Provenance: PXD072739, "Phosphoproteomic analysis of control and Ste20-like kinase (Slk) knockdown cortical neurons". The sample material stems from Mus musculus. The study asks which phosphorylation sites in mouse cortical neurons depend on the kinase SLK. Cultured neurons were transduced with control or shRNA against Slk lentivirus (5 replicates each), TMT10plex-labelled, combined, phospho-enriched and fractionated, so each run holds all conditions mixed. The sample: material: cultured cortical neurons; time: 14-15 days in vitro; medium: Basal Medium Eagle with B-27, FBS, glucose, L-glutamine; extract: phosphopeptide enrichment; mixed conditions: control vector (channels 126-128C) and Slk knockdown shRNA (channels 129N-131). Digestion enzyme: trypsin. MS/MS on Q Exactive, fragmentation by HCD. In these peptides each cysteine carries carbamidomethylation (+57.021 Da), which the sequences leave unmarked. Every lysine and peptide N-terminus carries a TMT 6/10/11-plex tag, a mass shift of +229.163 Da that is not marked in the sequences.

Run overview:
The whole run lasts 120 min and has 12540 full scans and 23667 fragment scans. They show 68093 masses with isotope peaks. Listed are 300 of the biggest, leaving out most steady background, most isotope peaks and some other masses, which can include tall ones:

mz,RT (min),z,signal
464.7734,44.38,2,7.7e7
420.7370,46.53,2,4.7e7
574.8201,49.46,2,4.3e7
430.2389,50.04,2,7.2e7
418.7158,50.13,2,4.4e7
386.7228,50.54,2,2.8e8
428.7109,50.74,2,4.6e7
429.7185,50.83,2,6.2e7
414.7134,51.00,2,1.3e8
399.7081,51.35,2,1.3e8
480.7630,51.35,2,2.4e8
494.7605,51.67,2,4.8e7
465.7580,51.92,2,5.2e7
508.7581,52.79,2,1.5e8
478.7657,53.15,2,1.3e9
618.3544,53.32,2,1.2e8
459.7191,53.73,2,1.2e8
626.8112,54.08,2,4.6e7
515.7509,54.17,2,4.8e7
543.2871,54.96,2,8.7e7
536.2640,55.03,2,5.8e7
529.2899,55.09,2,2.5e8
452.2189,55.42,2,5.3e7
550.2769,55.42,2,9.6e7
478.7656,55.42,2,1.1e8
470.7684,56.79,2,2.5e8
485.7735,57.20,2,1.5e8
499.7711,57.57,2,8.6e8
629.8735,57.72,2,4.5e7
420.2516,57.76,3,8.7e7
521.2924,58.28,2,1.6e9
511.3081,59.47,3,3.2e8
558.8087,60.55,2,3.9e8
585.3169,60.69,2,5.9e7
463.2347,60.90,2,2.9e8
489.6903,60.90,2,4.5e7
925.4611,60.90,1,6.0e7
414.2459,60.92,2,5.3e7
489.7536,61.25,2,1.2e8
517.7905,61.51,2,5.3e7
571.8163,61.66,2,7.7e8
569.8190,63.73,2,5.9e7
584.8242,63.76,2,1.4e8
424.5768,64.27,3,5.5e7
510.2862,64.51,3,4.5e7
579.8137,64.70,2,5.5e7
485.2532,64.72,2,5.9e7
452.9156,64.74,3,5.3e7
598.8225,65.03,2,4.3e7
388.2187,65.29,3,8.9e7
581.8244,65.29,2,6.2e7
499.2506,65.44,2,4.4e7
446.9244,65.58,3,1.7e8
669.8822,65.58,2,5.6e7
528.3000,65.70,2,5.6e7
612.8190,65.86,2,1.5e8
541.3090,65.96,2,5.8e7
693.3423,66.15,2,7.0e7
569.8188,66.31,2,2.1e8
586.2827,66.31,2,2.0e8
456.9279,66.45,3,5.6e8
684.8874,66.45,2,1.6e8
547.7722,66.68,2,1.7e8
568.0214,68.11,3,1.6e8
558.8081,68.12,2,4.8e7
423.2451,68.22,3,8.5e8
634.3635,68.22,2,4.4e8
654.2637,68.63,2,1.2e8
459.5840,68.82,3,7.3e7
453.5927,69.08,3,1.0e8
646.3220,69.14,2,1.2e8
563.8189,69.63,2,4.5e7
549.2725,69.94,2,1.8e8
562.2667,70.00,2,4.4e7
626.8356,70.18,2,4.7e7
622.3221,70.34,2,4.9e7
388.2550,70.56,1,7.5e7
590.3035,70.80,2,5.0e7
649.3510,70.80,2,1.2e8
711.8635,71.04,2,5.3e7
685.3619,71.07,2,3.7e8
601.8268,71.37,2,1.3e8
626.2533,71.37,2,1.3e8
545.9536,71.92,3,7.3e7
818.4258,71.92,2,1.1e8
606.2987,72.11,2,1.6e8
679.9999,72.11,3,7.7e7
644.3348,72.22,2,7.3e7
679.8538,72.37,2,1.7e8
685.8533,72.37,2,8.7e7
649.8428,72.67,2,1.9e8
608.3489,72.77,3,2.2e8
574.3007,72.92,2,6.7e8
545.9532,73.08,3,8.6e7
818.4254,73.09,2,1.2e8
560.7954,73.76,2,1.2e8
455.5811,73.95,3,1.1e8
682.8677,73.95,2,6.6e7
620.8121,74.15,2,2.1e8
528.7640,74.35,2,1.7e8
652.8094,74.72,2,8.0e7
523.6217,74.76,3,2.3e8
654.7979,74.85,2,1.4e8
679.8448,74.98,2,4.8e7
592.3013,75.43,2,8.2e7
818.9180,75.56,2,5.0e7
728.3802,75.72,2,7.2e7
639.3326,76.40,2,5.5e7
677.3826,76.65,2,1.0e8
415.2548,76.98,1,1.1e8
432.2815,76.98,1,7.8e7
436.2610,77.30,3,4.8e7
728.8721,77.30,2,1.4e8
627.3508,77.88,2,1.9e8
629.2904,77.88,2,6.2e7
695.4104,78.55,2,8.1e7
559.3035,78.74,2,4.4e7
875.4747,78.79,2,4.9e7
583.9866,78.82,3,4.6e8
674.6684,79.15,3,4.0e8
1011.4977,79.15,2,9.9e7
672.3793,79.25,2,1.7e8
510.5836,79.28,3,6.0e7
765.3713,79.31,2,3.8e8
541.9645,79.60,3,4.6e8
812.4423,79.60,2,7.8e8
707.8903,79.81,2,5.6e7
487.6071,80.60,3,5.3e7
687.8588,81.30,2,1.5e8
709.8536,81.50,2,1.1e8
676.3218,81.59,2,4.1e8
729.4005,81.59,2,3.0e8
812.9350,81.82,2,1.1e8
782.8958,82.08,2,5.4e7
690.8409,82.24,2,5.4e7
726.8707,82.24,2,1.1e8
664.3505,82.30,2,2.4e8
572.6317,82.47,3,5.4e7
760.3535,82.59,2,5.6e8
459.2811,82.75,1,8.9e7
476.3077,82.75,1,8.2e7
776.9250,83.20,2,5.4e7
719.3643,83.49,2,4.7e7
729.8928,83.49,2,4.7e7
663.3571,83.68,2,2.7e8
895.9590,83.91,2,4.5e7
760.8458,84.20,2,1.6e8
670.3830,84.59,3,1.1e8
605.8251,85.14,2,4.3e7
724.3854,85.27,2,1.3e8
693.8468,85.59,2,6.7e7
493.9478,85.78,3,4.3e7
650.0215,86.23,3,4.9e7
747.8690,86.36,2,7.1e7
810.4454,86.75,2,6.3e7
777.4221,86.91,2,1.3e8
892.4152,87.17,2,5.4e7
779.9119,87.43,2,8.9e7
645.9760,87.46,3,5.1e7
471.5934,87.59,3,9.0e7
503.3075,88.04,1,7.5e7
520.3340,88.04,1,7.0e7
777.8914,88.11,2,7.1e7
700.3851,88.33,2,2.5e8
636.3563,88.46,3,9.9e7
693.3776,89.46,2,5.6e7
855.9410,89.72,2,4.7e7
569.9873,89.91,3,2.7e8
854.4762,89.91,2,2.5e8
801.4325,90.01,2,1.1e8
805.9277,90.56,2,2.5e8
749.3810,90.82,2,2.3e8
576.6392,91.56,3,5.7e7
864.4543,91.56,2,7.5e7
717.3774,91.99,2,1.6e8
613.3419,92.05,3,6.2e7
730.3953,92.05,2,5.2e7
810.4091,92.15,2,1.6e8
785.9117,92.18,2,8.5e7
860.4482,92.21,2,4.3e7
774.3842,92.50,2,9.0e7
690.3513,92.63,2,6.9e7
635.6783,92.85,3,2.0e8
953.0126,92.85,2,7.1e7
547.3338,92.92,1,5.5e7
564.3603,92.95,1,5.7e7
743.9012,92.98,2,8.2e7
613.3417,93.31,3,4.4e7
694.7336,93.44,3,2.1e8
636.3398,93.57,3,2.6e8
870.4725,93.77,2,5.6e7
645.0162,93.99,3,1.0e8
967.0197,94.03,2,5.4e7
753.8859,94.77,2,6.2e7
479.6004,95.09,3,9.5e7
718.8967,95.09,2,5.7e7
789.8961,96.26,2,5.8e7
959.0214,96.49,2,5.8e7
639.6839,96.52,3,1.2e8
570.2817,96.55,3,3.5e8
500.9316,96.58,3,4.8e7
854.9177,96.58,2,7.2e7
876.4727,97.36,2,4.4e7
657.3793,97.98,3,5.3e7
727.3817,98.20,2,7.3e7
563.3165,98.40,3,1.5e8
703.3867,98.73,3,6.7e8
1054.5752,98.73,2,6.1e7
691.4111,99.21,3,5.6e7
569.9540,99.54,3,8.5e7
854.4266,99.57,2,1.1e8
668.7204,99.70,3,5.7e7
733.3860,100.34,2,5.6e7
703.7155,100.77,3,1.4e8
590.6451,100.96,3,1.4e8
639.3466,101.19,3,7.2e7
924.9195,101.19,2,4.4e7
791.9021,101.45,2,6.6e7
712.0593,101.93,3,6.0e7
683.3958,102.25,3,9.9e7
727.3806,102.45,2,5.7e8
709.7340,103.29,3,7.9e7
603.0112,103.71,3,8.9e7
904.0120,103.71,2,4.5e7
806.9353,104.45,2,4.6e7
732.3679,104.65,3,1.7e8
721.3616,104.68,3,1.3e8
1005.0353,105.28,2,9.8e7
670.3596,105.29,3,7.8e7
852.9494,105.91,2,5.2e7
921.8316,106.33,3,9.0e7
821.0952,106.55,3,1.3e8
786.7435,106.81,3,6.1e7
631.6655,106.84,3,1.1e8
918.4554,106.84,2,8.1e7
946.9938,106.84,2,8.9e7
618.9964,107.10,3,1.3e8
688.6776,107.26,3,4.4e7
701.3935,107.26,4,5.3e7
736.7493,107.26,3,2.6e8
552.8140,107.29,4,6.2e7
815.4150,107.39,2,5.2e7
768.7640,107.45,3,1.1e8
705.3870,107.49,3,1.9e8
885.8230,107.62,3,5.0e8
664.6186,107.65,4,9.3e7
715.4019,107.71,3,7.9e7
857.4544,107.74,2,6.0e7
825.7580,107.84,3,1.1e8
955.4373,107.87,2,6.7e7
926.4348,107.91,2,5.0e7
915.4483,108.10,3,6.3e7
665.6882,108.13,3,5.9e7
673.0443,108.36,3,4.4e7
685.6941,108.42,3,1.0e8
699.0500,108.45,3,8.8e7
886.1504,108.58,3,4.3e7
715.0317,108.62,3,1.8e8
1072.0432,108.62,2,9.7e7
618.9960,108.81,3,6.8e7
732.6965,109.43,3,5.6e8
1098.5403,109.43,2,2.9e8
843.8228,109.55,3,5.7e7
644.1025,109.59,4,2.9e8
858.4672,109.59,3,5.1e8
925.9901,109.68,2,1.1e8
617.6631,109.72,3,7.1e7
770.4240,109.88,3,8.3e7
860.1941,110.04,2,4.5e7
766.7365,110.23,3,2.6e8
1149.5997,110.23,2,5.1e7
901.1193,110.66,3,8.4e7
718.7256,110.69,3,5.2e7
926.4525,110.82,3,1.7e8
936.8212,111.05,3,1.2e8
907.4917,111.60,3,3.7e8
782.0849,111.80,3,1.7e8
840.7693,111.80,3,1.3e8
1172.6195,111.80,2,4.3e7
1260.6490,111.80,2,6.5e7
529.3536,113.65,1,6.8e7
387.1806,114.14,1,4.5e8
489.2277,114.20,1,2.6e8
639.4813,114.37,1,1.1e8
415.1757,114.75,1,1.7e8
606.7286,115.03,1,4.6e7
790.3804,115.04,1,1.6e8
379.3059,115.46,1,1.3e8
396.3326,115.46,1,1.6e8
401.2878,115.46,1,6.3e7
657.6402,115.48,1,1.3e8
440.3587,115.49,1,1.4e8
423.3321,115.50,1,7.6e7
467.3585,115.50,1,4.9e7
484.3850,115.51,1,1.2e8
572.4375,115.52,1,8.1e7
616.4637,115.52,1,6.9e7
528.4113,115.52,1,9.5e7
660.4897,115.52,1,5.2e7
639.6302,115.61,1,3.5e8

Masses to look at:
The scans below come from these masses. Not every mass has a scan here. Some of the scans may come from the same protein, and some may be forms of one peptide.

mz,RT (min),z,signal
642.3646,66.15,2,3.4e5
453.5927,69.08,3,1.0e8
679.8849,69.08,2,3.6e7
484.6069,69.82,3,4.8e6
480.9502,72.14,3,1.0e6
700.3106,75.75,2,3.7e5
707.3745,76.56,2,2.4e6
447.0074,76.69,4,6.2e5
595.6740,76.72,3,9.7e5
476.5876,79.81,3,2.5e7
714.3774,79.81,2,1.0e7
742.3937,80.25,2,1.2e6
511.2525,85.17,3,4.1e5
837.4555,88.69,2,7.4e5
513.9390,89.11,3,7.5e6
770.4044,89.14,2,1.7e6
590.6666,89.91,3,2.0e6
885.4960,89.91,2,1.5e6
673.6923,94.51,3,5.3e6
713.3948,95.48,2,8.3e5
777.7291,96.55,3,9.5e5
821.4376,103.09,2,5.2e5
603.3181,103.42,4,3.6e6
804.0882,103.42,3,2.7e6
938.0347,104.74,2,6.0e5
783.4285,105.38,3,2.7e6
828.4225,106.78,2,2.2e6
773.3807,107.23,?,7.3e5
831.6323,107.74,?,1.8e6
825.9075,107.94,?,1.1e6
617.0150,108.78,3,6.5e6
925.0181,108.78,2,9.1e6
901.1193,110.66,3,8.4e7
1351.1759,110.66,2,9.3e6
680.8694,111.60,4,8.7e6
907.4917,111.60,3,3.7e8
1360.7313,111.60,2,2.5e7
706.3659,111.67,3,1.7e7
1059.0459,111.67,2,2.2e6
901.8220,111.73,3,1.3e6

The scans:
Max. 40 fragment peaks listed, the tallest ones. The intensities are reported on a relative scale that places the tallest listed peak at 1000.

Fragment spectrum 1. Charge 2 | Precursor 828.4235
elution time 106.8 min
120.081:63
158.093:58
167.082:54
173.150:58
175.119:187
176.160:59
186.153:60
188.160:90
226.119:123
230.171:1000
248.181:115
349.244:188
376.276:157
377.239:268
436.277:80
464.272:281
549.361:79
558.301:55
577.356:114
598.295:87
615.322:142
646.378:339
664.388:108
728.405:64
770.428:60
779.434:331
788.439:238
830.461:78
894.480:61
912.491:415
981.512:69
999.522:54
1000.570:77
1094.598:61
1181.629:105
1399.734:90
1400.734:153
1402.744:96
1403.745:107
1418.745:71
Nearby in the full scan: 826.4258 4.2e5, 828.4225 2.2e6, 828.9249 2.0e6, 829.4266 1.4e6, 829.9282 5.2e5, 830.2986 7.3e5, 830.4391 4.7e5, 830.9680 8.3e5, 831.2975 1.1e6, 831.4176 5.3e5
Annotated peaks:
230.171: tag ion
912.491: y9
646.378: b4-H3PO4
779.434: prec-H3PO4(2+)
464.272: b2
377.239: b1
349.244: a1
175.119: y1
615.322: y6
226.119: int PQ
577.356: b3
1181.629: y12-H3PO4
598.295: y6-NH3
436.277: a2
549.361: a3
830.461: b6-H3PO4
1000.570: b8-H3PO4
981.512: y10-H3PO4
728.405: y7
120.081: Imm-F
1094.598: y11-H3PO4
894.480: y9-H2O
158.093: y1-NH3
558.301: y5
Proposed peptide: FSLS[Phospho]PSLGPQASR - 0.90; or FSLSPS[Phospho]LGPQASR - 0.10

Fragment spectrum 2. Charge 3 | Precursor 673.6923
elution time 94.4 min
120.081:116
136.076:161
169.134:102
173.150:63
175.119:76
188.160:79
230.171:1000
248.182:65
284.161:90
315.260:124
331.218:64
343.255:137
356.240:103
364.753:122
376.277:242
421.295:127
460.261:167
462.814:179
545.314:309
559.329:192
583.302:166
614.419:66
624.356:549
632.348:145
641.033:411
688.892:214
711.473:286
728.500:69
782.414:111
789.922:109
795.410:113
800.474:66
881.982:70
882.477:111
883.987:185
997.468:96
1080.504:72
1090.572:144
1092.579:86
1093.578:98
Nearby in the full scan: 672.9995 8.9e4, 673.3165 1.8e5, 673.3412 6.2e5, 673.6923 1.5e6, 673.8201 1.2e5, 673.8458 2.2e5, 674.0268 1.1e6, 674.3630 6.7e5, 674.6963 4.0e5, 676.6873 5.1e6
Annotated peaks:
230.171: tag ion
641.033: prec-H3PO4(3+)
545.314: b3
711.473: y4-NH3
376.277: y1
688.892: y10-H3PO4(2+)
462.814: y6-H2O(2+)
136.076: Imm-Y
632.348: b4
343.255: b1
421.295: y5(2+)
315.260: a1
364.753: y4(2+)
795.410: b5
789.922: y12-H3PO4(2+)
356.240: y4-NH3(2+)
1080.504: b8-H3PO4
728.500: y4
614.419: y3-NH3
Proposed peptide: LSDSYS[Phospho]N[Deamidated]TLPVRK - 0.75

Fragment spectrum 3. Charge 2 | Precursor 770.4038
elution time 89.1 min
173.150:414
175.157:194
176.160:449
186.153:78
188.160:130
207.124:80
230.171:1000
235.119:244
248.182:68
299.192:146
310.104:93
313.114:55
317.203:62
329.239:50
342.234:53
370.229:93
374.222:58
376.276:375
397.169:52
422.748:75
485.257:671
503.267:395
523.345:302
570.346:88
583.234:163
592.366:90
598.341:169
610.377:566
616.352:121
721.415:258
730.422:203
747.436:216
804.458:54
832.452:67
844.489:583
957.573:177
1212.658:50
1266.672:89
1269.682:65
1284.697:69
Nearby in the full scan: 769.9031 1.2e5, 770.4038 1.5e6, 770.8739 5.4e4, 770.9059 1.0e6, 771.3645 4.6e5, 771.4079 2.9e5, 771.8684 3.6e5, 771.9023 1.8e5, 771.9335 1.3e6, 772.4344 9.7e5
Annotated peaks:
230.171: tag ion
485.257: b3-H3PO4
844.489: y5
610.377: y3
376.276: y1
523.345: y2
721.415: prec-H3PO4(2+)
235.119: int PH
747.436: y4
957.573: y6
598.341: b4-H3PO4
583.234: b3
370.229: b2-H3PO4
592.366: y3-H2O
207.124: int PH-CO
422.748: y5(2+)
832.452: b6-H3PO4
374.222: y4(2+)
397.169: b1
Proposed peptide: S[Phospho]ADLPHSFK - 0.99

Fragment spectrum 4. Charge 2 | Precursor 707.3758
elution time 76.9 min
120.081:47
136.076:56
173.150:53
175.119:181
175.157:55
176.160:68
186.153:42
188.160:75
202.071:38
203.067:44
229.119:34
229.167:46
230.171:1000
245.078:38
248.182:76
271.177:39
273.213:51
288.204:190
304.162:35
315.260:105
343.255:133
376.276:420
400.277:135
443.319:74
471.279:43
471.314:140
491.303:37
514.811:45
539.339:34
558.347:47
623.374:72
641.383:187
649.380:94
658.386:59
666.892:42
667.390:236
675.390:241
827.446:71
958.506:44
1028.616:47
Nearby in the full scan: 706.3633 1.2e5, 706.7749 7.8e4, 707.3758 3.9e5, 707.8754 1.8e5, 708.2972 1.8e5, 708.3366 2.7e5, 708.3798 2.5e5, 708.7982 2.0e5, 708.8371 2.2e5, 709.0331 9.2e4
Annotated peaks:
230.171: tag ion
376.276: y1
675.390: y4
641.383: b5-H3PO4
471.314: b3
400.277: b2
343.255: b1
315.260: a1
443.319: a3
658.386: prec-H3PO4(2+)
558.347: b4
491.303: y2
Proposed peptide: LGAST[Phospho]PSDK - 0.98

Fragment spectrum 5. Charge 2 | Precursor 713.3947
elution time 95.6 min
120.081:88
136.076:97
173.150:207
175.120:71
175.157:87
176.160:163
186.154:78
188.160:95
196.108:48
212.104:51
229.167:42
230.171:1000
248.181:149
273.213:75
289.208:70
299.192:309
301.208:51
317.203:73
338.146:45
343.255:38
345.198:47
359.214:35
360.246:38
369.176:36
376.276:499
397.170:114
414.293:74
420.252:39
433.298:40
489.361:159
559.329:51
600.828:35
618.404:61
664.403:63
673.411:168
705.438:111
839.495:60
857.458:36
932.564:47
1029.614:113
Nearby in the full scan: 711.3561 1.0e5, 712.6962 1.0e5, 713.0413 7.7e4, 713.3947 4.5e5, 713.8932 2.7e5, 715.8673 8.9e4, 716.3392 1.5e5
Annotated peaks:
230.171: tag ion
376.276: y1
489.361: y2
397.170: b1
1029.614: y7
705.438: y4
664.403: prec-H3PO4(2+)
618.404: y3
932.564: y6
369.176: a1
Proposed peptide: S[Phospho]PNLSEIK - 0.99

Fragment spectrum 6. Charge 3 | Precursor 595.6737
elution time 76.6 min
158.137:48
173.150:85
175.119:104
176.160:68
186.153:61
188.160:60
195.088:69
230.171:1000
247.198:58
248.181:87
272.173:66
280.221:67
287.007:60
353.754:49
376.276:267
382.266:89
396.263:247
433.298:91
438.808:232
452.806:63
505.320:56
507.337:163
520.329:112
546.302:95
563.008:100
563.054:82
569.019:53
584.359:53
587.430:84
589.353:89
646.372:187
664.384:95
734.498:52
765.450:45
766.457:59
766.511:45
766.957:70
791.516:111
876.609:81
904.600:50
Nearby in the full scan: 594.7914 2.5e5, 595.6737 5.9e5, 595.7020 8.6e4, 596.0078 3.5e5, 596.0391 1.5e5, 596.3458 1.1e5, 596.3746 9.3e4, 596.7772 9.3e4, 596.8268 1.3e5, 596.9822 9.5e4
Annotated peaks:
230.171: tag ion
376.276: y1
396.263: b3(2+)
646.372: y5-H3PO4
520.329: y3
791.516: b3
433.298: y2
589.353: y4-H3PO4
587.430: b1
876.609: a4
452.806: b4(2+)
584.359: b7-H3PO4(2+)
734.498: b2
904.600: b4
Proposed peptide: KFGLHGS[Phospho]SGK - 0.98

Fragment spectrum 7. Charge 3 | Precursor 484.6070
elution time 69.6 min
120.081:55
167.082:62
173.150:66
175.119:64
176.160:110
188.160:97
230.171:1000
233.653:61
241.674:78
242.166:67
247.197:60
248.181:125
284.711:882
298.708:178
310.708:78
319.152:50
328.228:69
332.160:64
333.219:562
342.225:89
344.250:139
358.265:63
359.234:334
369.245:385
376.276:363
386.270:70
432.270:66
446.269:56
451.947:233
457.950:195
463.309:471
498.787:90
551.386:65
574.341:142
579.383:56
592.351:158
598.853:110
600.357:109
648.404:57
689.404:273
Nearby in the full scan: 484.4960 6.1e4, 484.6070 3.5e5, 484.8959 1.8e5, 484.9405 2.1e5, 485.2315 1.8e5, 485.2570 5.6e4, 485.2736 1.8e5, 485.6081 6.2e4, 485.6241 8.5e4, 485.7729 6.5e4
Annotated peaks:
230.171: tag ion
376.276: y1
451.947: prec-H3PO4(3+)
298.708: b3(2+)
592.351: y3
574.341: y3-H2O
386.270: b1
242.166: b2(2+)
358.265: y1-H2O
233.653: b2-NH3(2+)
579.383: b3-NH3
Proposed peptide: RPIPS[Phospho]SEK - 0.80; or RPIPS[Phospho]ESK - 0.05

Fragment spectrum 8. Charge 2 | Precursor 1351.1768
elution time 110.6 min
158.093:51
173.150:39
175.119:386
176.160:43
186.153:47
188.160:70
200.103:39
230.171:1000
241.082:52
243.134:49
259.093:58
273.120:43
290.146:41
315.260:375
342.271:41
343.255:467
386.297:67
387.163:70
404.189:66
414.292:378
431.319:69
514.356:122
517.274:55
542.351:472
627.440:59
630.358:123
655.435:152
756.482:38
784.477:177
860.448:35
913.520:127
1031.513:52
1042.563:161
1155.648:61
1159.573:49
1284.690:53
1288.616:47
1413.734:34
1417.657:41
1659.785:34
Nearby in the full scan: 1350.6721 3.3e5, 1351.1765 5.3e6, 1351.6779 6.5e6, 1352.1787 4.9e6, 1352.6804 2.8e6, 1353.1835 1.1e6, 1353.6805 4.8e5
Annotated peaks:
230.171: tag ion
542.351: b3
343.255: b1
175.119: y1
414.292: b2
315.260: a1
784.477: b5
1042.563: b7
655.435: b4
913.520: b6
630.358: y5
514.356: a3
387.163: y3-NH3
386.297: a2
404.189: y3
1155.648: b8
627.440: a4
259.093: int EE
517.274: y4
1284.690: b9
241.082: int EE-H2O
1031.513: y9
158.093: y1-NH3
243.134: int LE
1159.573: y10
1288.616: y11
273.120: y2-NH3
1417.657: y12
290.146: y2
200.103: int AQ
756.482: a5
860.448: y7
1659.785: y14
1413.734: b10
Proposed peptide: IAQLEEELEEEQGNTELINDR - 0.99

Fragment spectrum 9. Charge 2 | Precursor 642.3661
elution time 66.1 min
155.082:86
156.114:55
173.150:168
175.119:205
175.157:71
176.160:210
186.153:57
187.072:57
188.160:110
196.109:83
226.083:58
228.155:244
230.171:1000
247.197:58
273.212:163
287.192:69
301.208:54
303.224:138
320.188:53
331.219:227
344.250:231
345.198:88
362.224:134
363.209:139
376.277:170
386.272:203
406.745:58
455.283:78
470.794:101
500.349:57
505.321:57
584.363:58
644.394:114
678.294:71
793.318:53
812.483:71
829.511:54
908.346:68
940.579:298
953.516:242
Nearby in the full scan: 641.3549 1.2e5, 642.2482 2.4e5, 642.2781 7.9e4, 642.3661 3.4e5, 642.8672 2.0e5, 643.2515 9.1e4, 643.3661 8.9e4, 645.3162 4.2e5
Annotated peaks:
230.171: tag ion
953.516: y10
331.219: b1
175.119: y1
303.224: a1
Proposed peptide: TPGPGAQSALR - 0.40

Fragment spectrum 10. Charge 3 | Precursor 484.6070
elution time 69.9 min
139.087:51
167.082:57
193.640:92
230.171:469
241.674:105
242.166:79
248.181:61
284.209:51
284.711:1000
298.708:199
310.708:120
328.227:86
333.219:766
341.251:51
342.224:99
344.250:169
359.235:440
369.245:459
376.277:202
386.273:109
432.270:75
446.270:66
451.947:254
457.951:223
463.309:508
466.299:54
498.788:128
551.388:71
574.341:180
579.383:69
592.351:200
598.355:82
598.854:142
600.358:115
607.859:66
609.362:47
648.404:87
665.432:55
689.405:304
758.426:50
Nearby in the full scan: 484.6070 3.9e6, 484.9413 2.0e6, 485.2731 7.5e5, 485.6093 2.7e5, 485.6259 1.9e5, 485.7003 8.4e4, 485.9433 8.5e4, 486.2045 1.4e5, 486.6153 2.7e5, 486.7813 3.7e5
Annotated peaks:
230.171: tag ion
451.947: prec-H3PO4(3+)
376.277: y1
592.351: y3
298.708: b3(2+)
574.341: y3-H2O
386.273: b1
193.640: b1(2+)
242.166: b2(2+)
579.383: b3-NH3
466.299: b2-NH3
758.426: y5-H3PO4
Proposed peptide: RPIPS[Phospho]SEK - 0.65; or RPIS[Phospho]PSEK - 0.20; or RPIPS[Phospho]ESK - 0.10

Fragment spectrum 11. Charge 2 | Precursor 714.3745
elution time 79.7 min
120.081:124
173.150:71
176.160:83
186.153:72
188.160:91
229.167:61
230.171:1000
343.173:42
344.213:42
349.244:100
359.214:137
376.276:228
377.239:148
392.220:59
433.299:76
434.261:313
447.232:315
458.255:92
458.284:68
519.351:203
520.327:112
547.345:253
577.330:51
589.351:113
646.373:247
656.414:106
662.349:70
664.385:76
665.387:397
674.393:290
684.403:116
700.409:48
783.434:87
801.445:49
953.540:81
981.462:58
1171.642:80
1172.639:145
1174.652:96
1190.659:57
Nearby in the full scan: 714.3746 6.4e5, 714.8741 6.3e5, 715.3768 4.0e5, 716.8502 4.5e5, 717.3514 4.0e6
Against scan 6, this peptide measures about 357.26 Da lighter. Recurring here: scan 6's y1, y2 and y3. Moved by the same mass: scan 6's b2 to 377.239 (b1 here), b3 to 434.261 (b2 here), b4 to 547.345 (b3 here).
Annotated peaks:
230.171: tag ion
665.387: prec-H3PO4(2+)
434.261: b2
547.345: b3
646.373: y5-H3PO4
376.276: y1
519.351: a3
377.239: b1
120.081: Imm-F
684.403: b4
589.351: y4-H3PO4
520.327: y3
349.244: a1
783.434: y6-H3PO4
953.540: y8-H3PO4
433.299: y2
392.220: y6-H3PO4(2+)
Proposed peptide: FGLHGS[Phospho]SGK - 0.95

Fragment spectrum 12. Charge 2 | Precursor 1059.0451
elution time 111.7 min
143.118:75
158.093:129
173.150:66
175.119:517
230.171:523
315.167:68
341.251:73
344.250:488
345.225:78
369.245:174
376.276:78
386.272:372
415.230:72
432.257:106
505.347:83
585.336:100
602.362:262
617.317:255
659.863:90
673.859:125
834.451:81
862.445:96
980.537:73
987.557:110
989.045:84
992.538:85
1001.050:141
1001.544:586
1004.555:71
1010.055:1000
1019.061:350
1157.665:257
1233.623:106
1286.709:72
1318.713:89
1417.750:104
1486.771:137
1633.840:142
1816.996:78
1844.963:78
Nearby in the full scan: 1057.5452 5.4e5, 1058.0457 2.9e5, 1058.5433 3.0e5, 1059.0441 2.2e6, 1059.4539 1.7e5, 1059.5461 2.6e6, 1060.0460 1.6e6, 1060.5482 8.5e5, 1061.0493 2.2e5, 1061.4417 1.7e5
Annotated peaks:
1010.055: prec-H3PO4(2+)
230.171: tag ion
175.119: y1
386.272: b1
602.362: b3-H3PO4
1157.665: y11
617.317: b9-H3PO4(2+)
1633.840: y15-H3PO4
1486.771: y14-H3PO4
158.093: y1-NH3
673.859: b10-H3PO4(2+)
987.557: y9
1233.623: b9-H3PO4
432.257: y4
1417.750: y13
862.445: b5-H3PO4
505.347: a2
345.225: y3
415.230: y4-NH3
1286.709: y12
315.167: int ISN
Proposed peptide: RFS[Phospho]MEGISNILQSGIR - 0.99

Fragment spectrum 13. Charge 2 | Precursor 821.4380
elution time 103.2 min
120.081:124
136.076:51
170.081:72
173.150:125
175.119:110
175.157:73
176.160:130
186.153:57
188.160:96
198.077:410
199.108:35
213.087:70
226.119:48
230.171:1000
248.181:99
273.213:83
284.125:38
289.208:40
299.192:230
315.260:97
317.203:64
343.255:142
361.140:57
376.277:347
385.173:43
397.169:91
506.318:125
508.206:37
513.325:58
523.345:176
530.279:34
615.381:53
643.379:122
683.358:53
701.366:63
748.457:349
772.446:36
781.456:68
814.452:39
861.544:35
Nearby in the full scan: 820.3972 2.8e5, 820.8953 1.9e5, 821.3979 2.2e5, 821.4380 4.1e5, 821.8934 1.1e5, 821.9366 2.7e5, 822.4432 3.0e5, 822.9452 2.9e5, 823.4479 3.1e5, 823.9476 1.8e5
Annotated peaks:
230.171: tag ion
748.457: y4
376.277: y1
523.345: y2
506.318: y2-NH3
120.081: Imm-F
397.169: b1
683.358: b5-H3PO4
385.173: int PTGE
772.446: prec-H3PO4(2+)
861.544: y5
Proposed peptide: S[Phospho]PTGEIPQFK - 0.95

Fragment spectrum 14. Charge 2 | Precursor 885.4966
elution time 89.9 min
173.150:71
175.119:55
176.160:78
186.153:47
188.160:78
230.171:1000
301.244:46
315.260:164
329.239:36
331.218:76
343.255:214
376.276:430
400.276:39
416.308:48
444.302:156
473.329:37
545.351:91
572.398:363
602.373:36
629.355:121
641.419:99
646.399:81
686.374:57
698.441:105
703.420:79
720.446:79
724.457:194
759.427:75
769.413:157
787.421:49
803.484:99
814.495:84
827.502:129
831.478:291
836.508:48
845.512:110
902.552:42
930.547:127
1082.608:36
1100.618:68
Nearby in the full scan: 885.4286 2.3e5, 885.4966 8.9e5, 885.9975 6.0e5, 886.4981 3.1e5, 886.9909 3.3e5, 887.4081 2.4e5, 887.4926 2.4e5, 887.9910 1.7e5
Annotated peaks:
230.171: tag ion
376.276: y1
572.398: y3
831.478: b6
343.255: b1
315.260: a1
444.302: b2
930.547: b7
641.419: y4-H3PO4
803.484: a6
545.351: b3
646.399: b4
703.420: b5
1100.618: b9-H3PO4
836.508: prec-H3PO4(2+)
416.308: a2
902.552: a7
Proposed peptide: LTTTGQVTS[Phospho]PVK - 0.98

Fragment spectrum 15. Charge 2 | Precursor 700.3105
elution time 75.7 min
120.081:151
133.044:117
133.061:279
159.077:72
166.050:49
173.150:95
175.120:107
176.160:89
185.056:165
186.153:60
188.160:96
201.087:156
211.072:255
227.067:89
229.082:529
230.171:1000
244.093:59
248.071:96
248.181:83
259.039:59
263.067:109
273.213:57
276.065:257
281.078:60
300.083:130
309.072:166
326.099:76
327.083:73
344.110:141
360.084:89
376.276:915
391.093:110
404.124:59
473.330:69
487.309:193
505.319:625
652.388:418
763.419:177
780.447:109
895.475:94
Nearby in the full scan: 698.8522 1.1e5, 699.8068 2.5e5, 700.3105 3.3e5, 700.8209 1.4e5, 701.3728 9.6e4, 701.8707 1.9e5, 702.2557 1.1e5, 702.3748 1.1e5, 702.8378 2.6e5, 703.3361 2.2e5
Annotated peaks: no ion series assigned
Proposed peptide: no peptide assigned

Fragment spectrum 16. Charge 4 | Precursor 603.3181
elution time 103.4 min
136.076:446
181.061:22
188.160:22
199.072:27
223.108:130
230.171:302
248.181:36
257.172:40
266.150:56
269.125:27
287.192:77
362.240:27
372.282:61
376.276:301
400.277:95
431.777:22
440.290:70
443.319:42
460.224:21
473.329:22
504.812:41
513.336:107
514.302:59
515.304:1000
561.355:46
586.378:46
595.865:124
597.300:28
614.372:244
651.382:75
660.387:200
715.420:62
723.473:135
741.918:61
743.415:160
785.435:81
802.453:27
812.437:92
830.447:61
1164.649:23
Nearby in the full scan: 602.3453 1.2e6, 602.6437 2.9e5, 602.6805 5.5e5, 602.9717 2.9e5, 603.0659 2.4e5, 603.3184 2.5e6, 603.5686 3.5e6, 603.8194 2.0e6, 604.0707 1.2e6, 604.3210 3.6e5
Annotated peaks:
515.304: b3
136.076: Imm-Y
230.171: tag ion
376.276: y1
614.372: b4
660.387: y9-H3PO4(2+)
743.415: b5
723.473: y4
595.865: y8-H3PO4(2+)
513.336: y2
400.277: b2
812.437: b6-H2O
785.435: y11-H3PO4(2+)
287.192: b1
440.290: y5(2+)
715.420: a5
372.282: a2
830.447: b6
741.918: y10-H3PO4(2+)
586.378: a4
561.355: y7(2+)
504.812: y6(2+)
257.172: y2(2+)
802.453: a6
362.240: y4(2+)
431.777: y5-NH3(2+)
Proposed peptide: GLDVESYES[Phospho]LERPLHK - 0.99

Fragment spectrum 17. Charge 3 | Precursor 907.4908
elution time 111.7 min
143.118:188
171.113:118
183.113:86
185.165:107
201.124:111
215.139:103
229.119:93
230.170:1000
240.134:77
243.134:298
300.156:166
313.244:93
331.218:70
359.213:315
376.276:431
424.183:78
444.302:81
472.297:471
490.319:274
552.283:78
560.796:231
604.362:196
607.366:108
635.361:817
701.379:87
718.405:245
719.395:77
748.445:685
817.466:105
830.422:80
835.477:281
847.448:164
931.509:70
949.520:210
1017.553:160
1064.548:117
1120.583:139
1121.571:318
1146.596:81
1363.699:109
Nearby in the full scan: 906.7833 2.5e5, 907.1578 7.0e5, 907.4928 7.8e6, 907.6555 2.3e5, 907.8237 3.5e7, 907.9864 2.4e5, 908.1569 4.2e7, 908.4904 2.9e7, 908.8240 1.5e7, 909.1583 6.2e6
Annotated peaks:
230.170: tag ion
635.361: b3
748.445: b4
472.297: b2
376.276: y1
359.213: b1
243.134: int IE
835.477: b5
490.319: y2
718.405: y4
949.520: b6
604.362: y3
143.118: int GI-CO
300.156: int GIE
847.448: y5
1017.553: y7
1120.583: b8
171.113: int GI
201.124: int LS
607.366: a3
817.466: b5-H2O
215.139: int IE-CO
229.119: int EV
701.379: y4-NH3
183.113: int LS-H2O
1146.596: y8
444.302: a2
830.422: y5-NH3
331.218: a1
931.509: b6-H2O
Proposed peptide: ELYLSNNGIEVIEGLENNNK - 0.99

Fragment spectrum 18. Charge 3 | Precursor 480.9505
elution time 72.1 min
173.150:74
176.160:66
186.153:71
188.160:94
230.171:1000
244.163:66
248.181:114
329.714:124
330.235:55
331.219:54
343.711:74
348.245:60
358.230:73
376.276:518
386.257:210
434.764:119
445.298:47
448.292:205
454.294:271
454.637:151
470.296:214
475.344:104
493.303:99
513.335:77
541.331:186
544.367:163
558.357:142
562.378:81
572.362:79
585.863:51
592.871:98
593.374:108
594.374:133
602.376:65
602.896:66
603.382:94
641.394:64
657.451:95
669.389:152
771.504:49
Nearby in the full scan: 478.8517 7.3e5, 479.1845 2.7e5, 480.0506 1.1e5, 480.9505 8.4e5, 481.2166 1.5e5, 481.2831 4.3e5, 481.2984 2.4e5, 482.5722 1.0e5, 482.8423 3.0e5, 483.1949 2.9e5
Annotated peaks:
230.171: tag ion
376.276: y1
470.296: b2-NH3
448.292: prec-H3PO4(3+)
541.331: b3-NH3
544.367: y3-H3PO4
669.389: b4-NH3
558.357: b3
434.764: b6-H3PO4(2+)
475.344: y2
657.451: y4-H3PO4
343.711: b4(2+)
244.163: b2(2+)
331.219: b1
Proposed peptide: TRAQLS[Phospho]VK - 0.99

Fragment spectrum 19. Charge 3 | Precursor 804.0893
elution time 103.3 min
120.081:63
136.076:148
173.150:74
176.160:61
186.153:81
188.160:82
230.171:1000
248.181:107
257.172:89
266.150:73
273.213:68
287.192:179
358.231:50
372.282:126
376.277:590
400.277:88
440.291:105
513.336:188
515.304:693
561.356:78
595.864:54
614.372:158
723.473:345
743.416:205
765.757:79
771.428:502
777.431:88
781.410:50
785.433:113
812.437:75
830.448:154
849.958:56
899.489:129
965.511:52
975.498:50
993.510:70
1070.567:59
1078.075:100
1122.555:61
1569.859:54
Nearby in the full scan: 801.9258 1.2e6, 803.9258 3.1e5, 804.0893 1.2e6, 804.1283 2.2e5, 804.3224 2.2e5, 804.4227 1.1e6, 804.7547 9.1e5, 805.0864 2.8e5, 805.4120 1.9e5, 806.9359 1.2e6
The same neutral mass as scan 16, at another charge and at about the same time. Shared peaks include scan 16's b5, b6, y1, y2, y2(2+), y4, y5(2+) and y7(2+).
Annotated peaks:
230.171: tag ion
515.304: b3
376.277: y1
771.428: prec-H3PO4(3+)
723.473: y4
743.416: b5
513.336: y2
287.192: b1
614.372: b4
830.448: b6
136.076: Imm-Y
899.489: y13-H3PO4(2+)
372.282: a2
785.433: y11-H3PO4(2+)
440.291: y5(2+)
257.172: y2(2+)
400.277: b2
561.356: y7(2+)
812.437: b6-H2O
993.510: b7
1122.555: b8
849.958: y12-H3PO4(2+)
1569.859: y11-H3PO4
595.864: y8-H3PO4(2+)
965.511: a7
975.498: b7-H2O
Proposed peptide: GLDVESYES[Phospho]LERPLHK - 0.99

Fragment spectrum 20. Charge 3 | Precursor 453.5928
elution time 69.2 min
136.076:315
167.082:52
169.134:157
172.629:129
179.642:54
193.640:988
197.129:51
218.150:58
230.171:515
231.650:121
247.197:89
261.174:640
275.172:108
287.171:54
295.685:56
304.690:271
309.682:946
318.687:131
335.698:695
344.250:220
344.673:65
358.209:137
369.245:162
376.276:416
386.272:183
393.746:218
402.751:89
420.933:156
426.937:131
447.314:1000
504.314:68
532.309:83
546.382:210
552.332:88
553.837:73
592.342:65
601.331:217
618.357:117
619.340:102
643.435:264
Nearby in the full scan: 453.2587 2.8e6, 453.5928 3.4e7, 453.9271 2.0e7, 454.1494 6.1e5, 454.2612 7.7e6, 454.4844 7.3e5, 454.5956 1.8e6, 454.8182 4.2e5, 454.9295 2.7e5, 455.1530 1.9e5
Annotated peaks:
447.314: y2
193.640: b1(2+)
309.682: b3-H3PO4(2+)
230.171: tag ion
376.276: y1
136.076: Imm-Y
643.435: y4
546.382: y3
386.272: b1
169.134: int PV-CO
420.933: prec-H3PO4(3+)
358.209: b4-H3PO4(2+)
618.357: b3-H3PO4
275.172: b2(2+)
532.309: b2-NH3
197.129: int PV
Proposed peptide: RYS[Phospho]PVAK - 0.99

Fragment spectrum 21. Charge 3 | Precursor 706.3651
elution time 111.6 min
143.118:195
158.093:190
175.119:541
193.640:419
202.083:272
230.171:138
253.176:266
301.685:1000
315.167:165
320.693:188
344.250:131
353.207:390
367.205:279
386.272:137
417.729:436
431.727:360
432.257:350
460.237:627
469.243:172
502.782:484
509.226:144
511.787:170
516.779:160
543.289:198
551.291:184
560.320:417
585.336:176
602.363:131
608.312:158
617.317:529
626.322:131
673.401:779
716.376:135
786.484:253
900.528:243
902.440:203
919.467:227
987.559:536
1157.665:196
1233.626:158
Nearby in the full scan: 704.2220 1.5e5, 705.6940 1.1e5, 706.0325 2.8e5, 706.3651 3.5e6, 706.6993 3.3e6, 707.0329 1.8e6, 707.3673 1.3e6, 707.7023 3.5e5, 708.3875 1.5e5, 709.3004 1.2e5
Same neutral mass as scan 12, at another charge and at about the same time. The peaks in common include that scan's b1, y1, y4, y9 and y11.
Annotated peaks:
301.685: b3-H3PO4(2+)
673.401: y6
460.237: b6-H3PO4(2+)
175.119: y1
987.559: y9
617.317: b9-H3PO4(2+)
193.640: b1(2+)
560.320: y5
431.727: b5-H3PO4(2+)
432.257: y4
367.205: b4-H3PO4(2+)
202.083: int SN
786.484: y7
900.528: y8
919.467: b6-H3PO4
543.289: y5-NH3
1157.665: y11
158.093: y1-NH3
315.167: int ISN
516.779: b7-H3PO4(2+)
1233.626: b9-H3PO4
509.226: b6(2+)
230.171: tag ion
386.272: b1
602.363: b3-H3PO4
Proposed peptide: RFS[Phospho]MEGISNILQSGIR - 0.99

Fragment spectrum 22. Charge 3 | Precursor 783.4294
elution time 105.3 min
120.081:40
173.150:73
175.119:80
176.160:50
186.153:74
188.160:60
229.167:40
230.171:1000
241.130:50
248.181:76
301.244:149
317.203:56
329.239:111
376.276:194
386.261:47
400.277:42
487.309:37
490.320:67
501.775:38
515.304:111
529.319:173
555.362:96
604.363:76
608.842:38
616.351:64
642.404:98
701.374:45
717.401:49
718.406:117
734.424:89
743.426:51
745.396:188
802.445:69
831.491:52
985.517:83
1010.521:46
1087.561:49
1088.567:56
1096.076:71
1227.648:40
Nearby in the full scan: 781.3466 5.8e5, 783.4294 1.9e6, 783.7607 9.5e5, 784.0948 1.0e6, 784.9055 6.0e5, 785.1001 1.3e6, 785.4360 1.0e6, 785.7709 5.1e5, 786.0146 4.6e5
Annotated peaks:
230.171: tag ion
376.276: y1
745.396: b5
301.244: a1
718.406: y4
329.239: b1
515.304: b3
985.517: b7-NH3
604.363: y3
802.445: y11(2+)
490.320: y2
616.351: b4
831.491: y5
717.401: a5
386.261: b2
1010.521: y15(2+)
701.374: y4-NH3
1227.648: b9-NH3
501.775: b7(2+)
487.309: a3
Proposed peptide: VGETETRLECLLNNNK - 0.99

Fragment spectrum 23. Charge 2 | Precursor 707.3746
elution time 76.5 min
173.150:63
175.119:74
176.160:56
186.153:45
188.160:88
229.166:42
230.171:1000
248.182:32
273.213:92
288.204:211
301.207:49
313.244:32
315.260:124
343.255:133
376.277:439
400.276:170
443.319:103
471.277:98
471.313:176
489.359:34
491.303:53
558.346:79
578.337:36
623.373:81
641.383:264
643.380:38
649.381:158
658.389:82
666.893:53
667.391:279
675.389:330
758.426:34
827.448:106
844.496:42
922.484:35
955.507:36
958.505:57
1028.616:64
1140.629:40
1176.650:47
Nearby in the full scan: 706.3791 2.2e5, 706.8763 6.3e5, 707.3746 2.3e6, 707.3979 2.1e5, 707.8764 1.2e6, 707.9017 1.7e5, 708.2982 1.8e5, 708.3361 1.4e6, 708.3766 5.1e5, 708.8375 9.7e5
Same precursor as scan 4 and at about the same time. Shared peaks include that scan's b1, b2, b3, b4, y1, y2 and y4.
Annotated peaks:
230.171: tag ion
376.277: y1
675.389: y4
641.383: b5-H3PO4
471.313: b3
400.276: b2
343.255: b1
315.260: a1
443.319: a3
658.389: prec-H3PO4(2+)
558.346: b4
491.303: y2
578.337: y3
758.426: y5-H3PO4
Proposed peptide: LGAST[Phospho]PSDK - 0.99

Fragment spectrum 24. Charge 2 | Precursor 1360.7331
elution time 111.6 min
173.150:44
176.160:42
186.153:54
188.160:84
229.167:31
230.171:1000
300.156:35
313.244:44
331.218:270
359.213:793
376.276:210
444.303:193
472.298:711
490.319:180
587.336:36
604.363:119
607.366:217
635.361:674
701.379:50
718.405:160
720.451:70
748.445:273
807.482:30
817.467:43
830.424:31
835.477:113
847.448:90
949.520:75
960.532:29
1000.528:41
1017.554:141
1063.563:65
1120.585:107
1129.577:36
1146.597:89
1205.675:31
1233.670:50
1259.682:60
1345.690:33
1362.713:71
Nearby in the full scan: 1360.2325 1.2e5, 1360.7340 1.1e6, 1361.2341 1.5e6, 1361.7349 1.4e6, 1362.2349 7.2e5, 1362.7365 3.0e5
Same neutral mass as scan 17, at another charge and at about the same time. Shared peaks include scan 17's b8, y1, y2, y3, y4, y5, y7 and y8.
Annotated peaks:
230.171: tag ion
359.213: b1
472.298: b2
635.361: b3
748.445: b4
331.218: a1
607.366: a3
376.276: y1
444.303: a2
490.319: y2
718.405: y4
1017.554: y7
604.363: y3
835.477: b5
1120.585: b8
847.448: y5
1146.597: y8
949.520: b6
1362.713: b10
720.451: a4
1063.563: b7
1259.682: y9
1233.670: b9
701.379: y4-NH3
817.467: b5-H2O
1000.528: y7-NH3
1129.577: y8-NH3
587.336: y3-NH3
300.156: int GIE
1345.690: b10-NH3
830.424: y5-NH3
1205.675: a9
807.482: a5
960.532: y6
Proposed peptide: ELYLSNNGIEVIEGLENNNK - 0.99

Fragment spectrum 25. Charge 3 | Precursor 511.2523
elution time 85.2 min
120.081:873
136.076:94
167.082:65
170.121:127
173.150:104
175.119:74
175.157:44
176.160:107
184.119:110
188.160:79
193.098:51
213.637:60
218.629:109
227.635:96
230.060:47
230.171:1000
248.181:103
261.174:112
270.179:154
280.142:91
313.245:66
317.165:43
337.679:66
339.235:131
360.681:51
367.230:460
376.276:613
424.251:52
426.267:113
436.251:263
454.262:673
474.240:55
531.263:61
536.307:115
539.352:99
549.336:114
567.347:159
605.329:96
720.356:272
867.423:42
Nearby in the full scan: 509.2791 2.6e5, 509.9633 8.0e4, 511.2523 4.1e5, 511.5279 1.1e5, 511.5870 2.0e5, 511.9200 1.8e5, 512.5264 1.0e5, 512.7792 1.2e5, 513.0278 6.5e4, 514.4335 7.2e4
Annotated peaks:
230.171: tag ion
120.081: Imm-F
454.262: b2
376.276: y1
367.230: b1
720.356: y4-H3PO4
436.251: b2-H2O
567.347: b3
339.235: a1
536.307: y2
549.336: b3-H2O
426.267: a2
184.119: b1(2+)
218.629: b2-H2O(2+)
539.352: a3
605.329: y3-H3PO4
227.635: b2(2+)
360.681: y4-H3PO4(2+)
867.423: y5-H3PO4
Proposed peptide: HSLFDS[Phospho]CK - 0.99

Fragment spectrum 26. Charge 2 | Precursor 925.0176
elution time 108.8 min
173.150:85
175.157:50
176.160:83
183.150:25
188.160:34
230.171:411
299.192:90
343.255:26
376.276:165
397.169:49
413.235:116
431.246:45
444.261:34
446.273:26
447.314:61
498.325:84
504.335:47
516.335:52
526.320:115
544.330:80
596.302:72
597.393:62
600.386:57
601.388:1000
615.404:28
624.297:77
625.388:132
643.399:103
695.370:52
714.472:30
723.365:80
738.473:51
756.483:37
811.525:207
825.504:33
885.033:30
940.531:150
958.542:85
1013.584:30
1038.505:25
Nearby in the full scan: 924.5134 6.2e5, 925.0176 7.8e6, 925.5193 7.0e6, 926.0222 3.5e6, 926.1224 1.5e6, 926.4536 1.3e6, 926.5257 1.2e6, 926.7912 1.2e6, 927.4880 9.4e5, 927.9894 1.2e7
Annotated peaks:
601.388: y4
230.171: tag ion
811.525: y6
376.276: y1
940.531: b7-H3PO4
625.388: b4-H3PO4
413.235: b2-H3PO4
526.320: b3-H3PO4
723.365: b4
624.297: b3
596.302: a3
447.314: y2
695.370: a4
738.473: b5-H3PO4
397.169: b1
504.335: y3
825.504: b6-H3PO4
1013.584: y8
714.472: y5
1038.505: b7
Proposed peptide: S[Phospho]NLVISDPIPGAK - 0.99

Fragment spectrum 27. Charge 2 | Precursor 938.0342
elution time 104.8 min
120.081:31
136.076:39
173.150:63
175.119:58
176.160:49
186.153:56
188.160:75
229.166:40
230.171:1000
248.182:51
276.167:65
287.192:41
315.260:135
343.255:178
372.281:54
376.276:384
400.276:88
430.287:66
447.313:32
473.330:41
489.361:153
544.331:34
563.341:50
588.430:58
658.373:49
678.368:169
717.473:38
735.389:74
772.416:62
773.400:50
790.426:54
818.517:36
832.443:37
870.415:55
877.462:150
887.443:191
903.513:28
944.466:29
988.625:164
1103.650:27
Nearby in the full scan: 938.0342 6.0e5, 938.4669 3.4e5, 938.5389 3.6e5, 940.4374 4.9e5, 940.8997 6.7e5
Annotated peaks:
230.171: tag ion
376.276: y1
887.443: b6
343.255: b1
988.625: y7
489.361: y2
315.260: a1
430.287: b2
772.416: b5
588.430: y3
870.415: b6-NH3
658.373: b4
717.473: y4
818.517: y5
544.331: b3
944.466: b7
1103.650: y8
Proposed peptide: ISNNNN[Deamidated]GLTEVLK - 0.99

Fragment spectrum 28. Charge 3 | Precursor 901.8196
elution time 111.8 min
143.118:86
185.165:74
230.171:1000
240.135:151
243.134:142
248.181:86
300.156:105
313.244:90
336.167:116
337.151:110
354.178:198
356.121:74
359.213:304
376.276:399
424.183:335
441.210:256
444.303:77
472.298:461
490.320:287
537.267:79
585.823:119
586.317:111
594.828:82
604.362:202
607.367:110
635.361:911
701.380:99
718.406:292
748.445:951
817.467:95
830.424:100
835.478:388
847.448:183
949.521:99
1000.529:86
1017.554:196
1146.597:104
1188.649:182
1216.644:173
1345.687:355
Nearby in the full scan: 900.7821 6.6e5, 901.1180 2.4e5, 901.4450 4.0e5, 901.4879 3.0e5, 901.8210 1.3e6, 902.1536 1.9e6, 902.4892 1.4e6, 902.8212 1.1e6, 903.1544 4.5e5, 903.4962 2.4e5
Relative to scan 17, the neutral mass is about 17.01 Da lighter. Recurring here: that scan's b6, y1, y2, y3, y4, y5, y7 and y8.
Annotated peaks:
230.171: tag ion
748.445: b4
635.361: b3
472.298: b2
376.276: y1
835.478: b5
1345.687: b10
359.213: b1
718.406: y4
490.320: y2
604.362: y3
1017.554: y7
847.448: y5
1188.649: a9
1216.644: b9
243.134: int IE
607.367: a3
300.156: int GIE
1146.597: y8
830.424: y5-NH3
701.380: y4-NH3
949.521: b6
817.467: b5-H2O
1000.529: y7-NH3
444.303: a2
356.121: int SNN[Ammonia-loss]G
Proposed peptide: ELYLSNN[Ammonia-loss]GIEVIEGLENNNK - 0.65

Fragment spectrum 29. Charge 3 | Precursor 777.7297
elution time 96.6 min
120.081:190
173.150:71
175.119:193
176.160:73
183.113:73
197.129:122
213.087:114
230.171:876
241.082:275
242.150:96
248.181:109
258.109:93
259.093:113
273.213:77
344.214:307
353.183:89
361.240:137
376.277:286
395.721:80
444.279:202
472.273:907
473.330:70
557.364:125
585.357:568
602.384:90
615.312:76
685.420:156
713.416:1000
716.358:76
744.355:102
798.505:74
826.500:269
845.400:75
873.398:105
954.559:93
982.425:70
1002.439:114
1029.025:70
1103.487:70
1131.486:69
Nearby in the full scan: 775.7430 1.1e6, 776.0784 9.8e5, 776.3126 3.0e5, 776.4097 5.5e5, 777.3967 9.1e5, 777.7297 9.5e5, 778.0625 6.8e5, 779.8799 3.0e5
Annotated peaks:
713.416: b4
472.273: b2
230.171: tag ion
585.357: b3
344.214: b1
241.082: int EE-H2O
826.500: b5
444.279: a2
685.420: a4
557.364: a3
259.093: int EE
242.150: int QL
954.559: b6
258.109: int QE
798.505: a5
Proposed peptide: NQLQIQEEEETLRDEEV - 0.60

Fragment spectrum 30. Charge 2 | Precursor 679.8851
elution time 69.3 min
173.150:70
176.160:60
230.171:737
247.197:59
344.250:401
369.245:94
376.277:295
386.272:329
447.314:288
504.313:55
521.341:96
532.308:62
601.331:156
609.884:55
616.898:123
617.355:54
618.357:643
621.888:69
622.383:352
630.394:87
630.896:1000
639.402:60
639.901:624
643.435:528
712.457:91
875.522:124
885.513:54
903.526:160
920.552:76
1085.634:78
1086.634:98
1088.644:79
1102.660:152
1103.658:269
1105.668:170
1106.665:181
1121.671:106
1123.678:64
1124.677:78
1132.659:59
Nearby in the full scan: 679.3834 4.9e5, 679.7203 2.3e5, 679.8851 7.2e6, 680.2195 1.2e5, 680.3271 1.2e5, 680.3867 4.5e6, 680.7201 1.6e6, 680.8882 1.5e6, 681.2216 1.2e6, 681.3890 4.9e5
The same neutral mass as scan 20, at another charge and at about the same time. Recurring here: that scan's b1, y1, y2 and y4.
Annotated peaks:
630.896: prec-H3PO4(2+)
230.171: tag ion
618.357: b3-H3PO4
643.435: y4
386.272: b1
376.277: y1
447.314: y2
875.522: y6-H3PO4
521.341: a2
712.457: y5-H3PO4
532.308: b2-NH3
885.513: b6-H3PO4
Proposed peptide: RYS[Phospho]PVAK - 0.98

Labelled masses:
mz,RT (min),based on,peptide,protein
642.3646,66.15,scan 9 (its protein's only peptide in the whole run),TPGPGAQSALR (only a guess),"Rps14, if the peptide is right (rests on one peptide)"
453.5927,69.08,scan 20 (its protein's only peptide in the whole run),RYS[Phospho]PVAK,Dlg4 (rests on one peptide)
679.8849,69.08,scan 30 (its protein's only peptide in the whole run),RYS[Phospho]PVAK,Dlg4 (rests on one peptide)
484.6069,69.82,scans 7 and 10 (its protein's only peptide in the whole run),RPIPS[Phospho]SEK (uncertain),"Shoc1, if the peptide is right (rests on one peptide)"
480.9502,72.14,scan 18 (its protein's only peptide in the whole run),TRAQLS[Phospho]VK,Ppp1r9a (rests on one peptide)
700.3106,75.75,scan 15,unlabelled,-
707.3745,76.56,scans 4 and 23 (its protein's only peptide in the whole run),LGAST[Phospho]PSDK,Bmp2k (rests on one peptide)
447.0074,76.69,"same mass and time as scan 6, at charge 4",KFGLHGS[Phospho]SGK,Exoc1
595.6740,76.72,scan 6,KFGLHGS[Phospho]SGK,Exoc1
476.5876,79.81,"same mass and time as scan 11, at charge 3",FGLHGS[Phospho]SGK,Exoc1
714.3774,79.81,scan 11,FGLHGS[Phospho]SGK,Exoc1
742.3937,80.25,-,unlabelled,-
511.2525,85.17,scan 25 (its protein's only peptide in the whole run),HSLFDS[Phospho]CK,Slc15a4 (rests on one peptide)
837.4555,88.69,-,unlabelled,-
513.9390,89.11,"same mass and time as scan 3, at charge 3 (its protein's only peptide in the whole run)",S[Phospho]ADLPHSFK,Fgd4 (rests on one peptide)
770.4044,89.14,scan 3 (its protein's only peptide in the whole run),S[Phospho]ADLPHSFK,Fgd4 (rests on one peptide)
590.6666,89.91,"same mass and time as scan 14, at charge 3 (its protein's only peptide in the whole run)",LTTTGQVTS[Phospho]PVK,Lig3 (rests on one peptide)
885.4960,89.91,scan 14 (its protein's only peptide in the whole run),LTTTGQVTS[Phospho]PVK,Lig3 (rests on one peptide)
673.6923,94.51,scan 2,LSDSYS[Phospho]N[Deamidated]TLPVRK (uncertain),"Baiap2, if the peptide is right"
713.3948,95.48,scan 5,S[Phospho]PNLSEIK,Peak1
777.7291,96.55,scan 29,NQLQIQEEEETLRDEEV (uncertain),"Fez1, if the peptide is right"
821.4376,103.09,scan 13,S[Phospho]PTGEIPQFK,Dip2c
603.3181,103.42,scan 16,GLDVESYES[Phospho]LERPLHK,Peak1
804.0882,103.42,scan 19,GLDVESYES[Phospho]LERPLHK,Peak1
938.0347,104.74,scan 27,ISNNNN[Deamidated]GLTEVLK,Peak1
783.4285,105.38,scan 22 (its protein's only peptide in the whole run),VGETETRLECLLNNNK,Dcaf7 (rests on one peptide)
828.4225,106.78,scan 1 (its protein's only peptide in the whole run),FSLS[Phospho]PSLGPQASR (site uncertain),Fam53c (rests on one peptide)
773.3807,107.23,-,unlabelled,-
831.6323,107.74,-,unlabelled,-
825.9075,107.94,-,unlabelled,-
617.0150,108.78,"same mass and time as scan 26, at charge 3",S[Phospho]NLVISDPIPGAK,Baiap2
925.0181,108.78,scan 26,S[Phospho]NLVISDPIPGAK,Baiap2
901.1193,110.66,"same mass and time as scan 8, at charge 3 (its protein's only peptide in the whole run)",IAQLEEELEEEQGNTELINDR,Myh9 (rests on one peptide)
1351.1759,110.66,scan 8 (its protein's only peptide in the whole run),IAQLEEELEEEQGNTELINDR,Myh9 (rests on one peptide)
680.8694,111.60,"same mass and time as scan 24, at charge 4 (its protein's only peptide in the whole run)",ELYLSNNGIEVIEGLENNNK,Ppp1r7 (rests on one peptide)
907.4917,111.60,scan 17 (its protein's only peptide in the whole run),ELYLSNNGIEVIEGLENNNK,Ppp1r7 (rests on one peptide)
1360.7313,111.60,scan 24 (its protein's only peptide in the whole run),ELYLSNNGIEVIEGLENNNK,Ppp1r7 (rests on one peptide)
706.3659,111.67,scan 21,RFS[Phospho]MEGISNILQSGIR,Fez1
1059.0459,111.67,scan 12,RFS[Phospho]MEGISNILQSGIR,Fez1
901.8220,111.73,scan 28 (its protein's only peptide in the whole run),ELYLSNN[Ammonia-loss]GIEVIEGLENNNK (uncertain),"Ppp1r7, if the peptide is right (rests on one peptide)"

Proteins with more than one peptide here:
- Scans 5, 16, 19 and 27: 3 peptides of Inactive tyrosine-protein kinase PEAK1 (Peak1, Q69Z38). These scans cover residues 143-155, 584-591 and 1198-1213 of its 1735 residues.
- Scans 6 and 11: 2 peptides of Exocyst complex component 1 (Exoc1, Q5PPR2). These scans cover residues 442-451 of its 879 residues.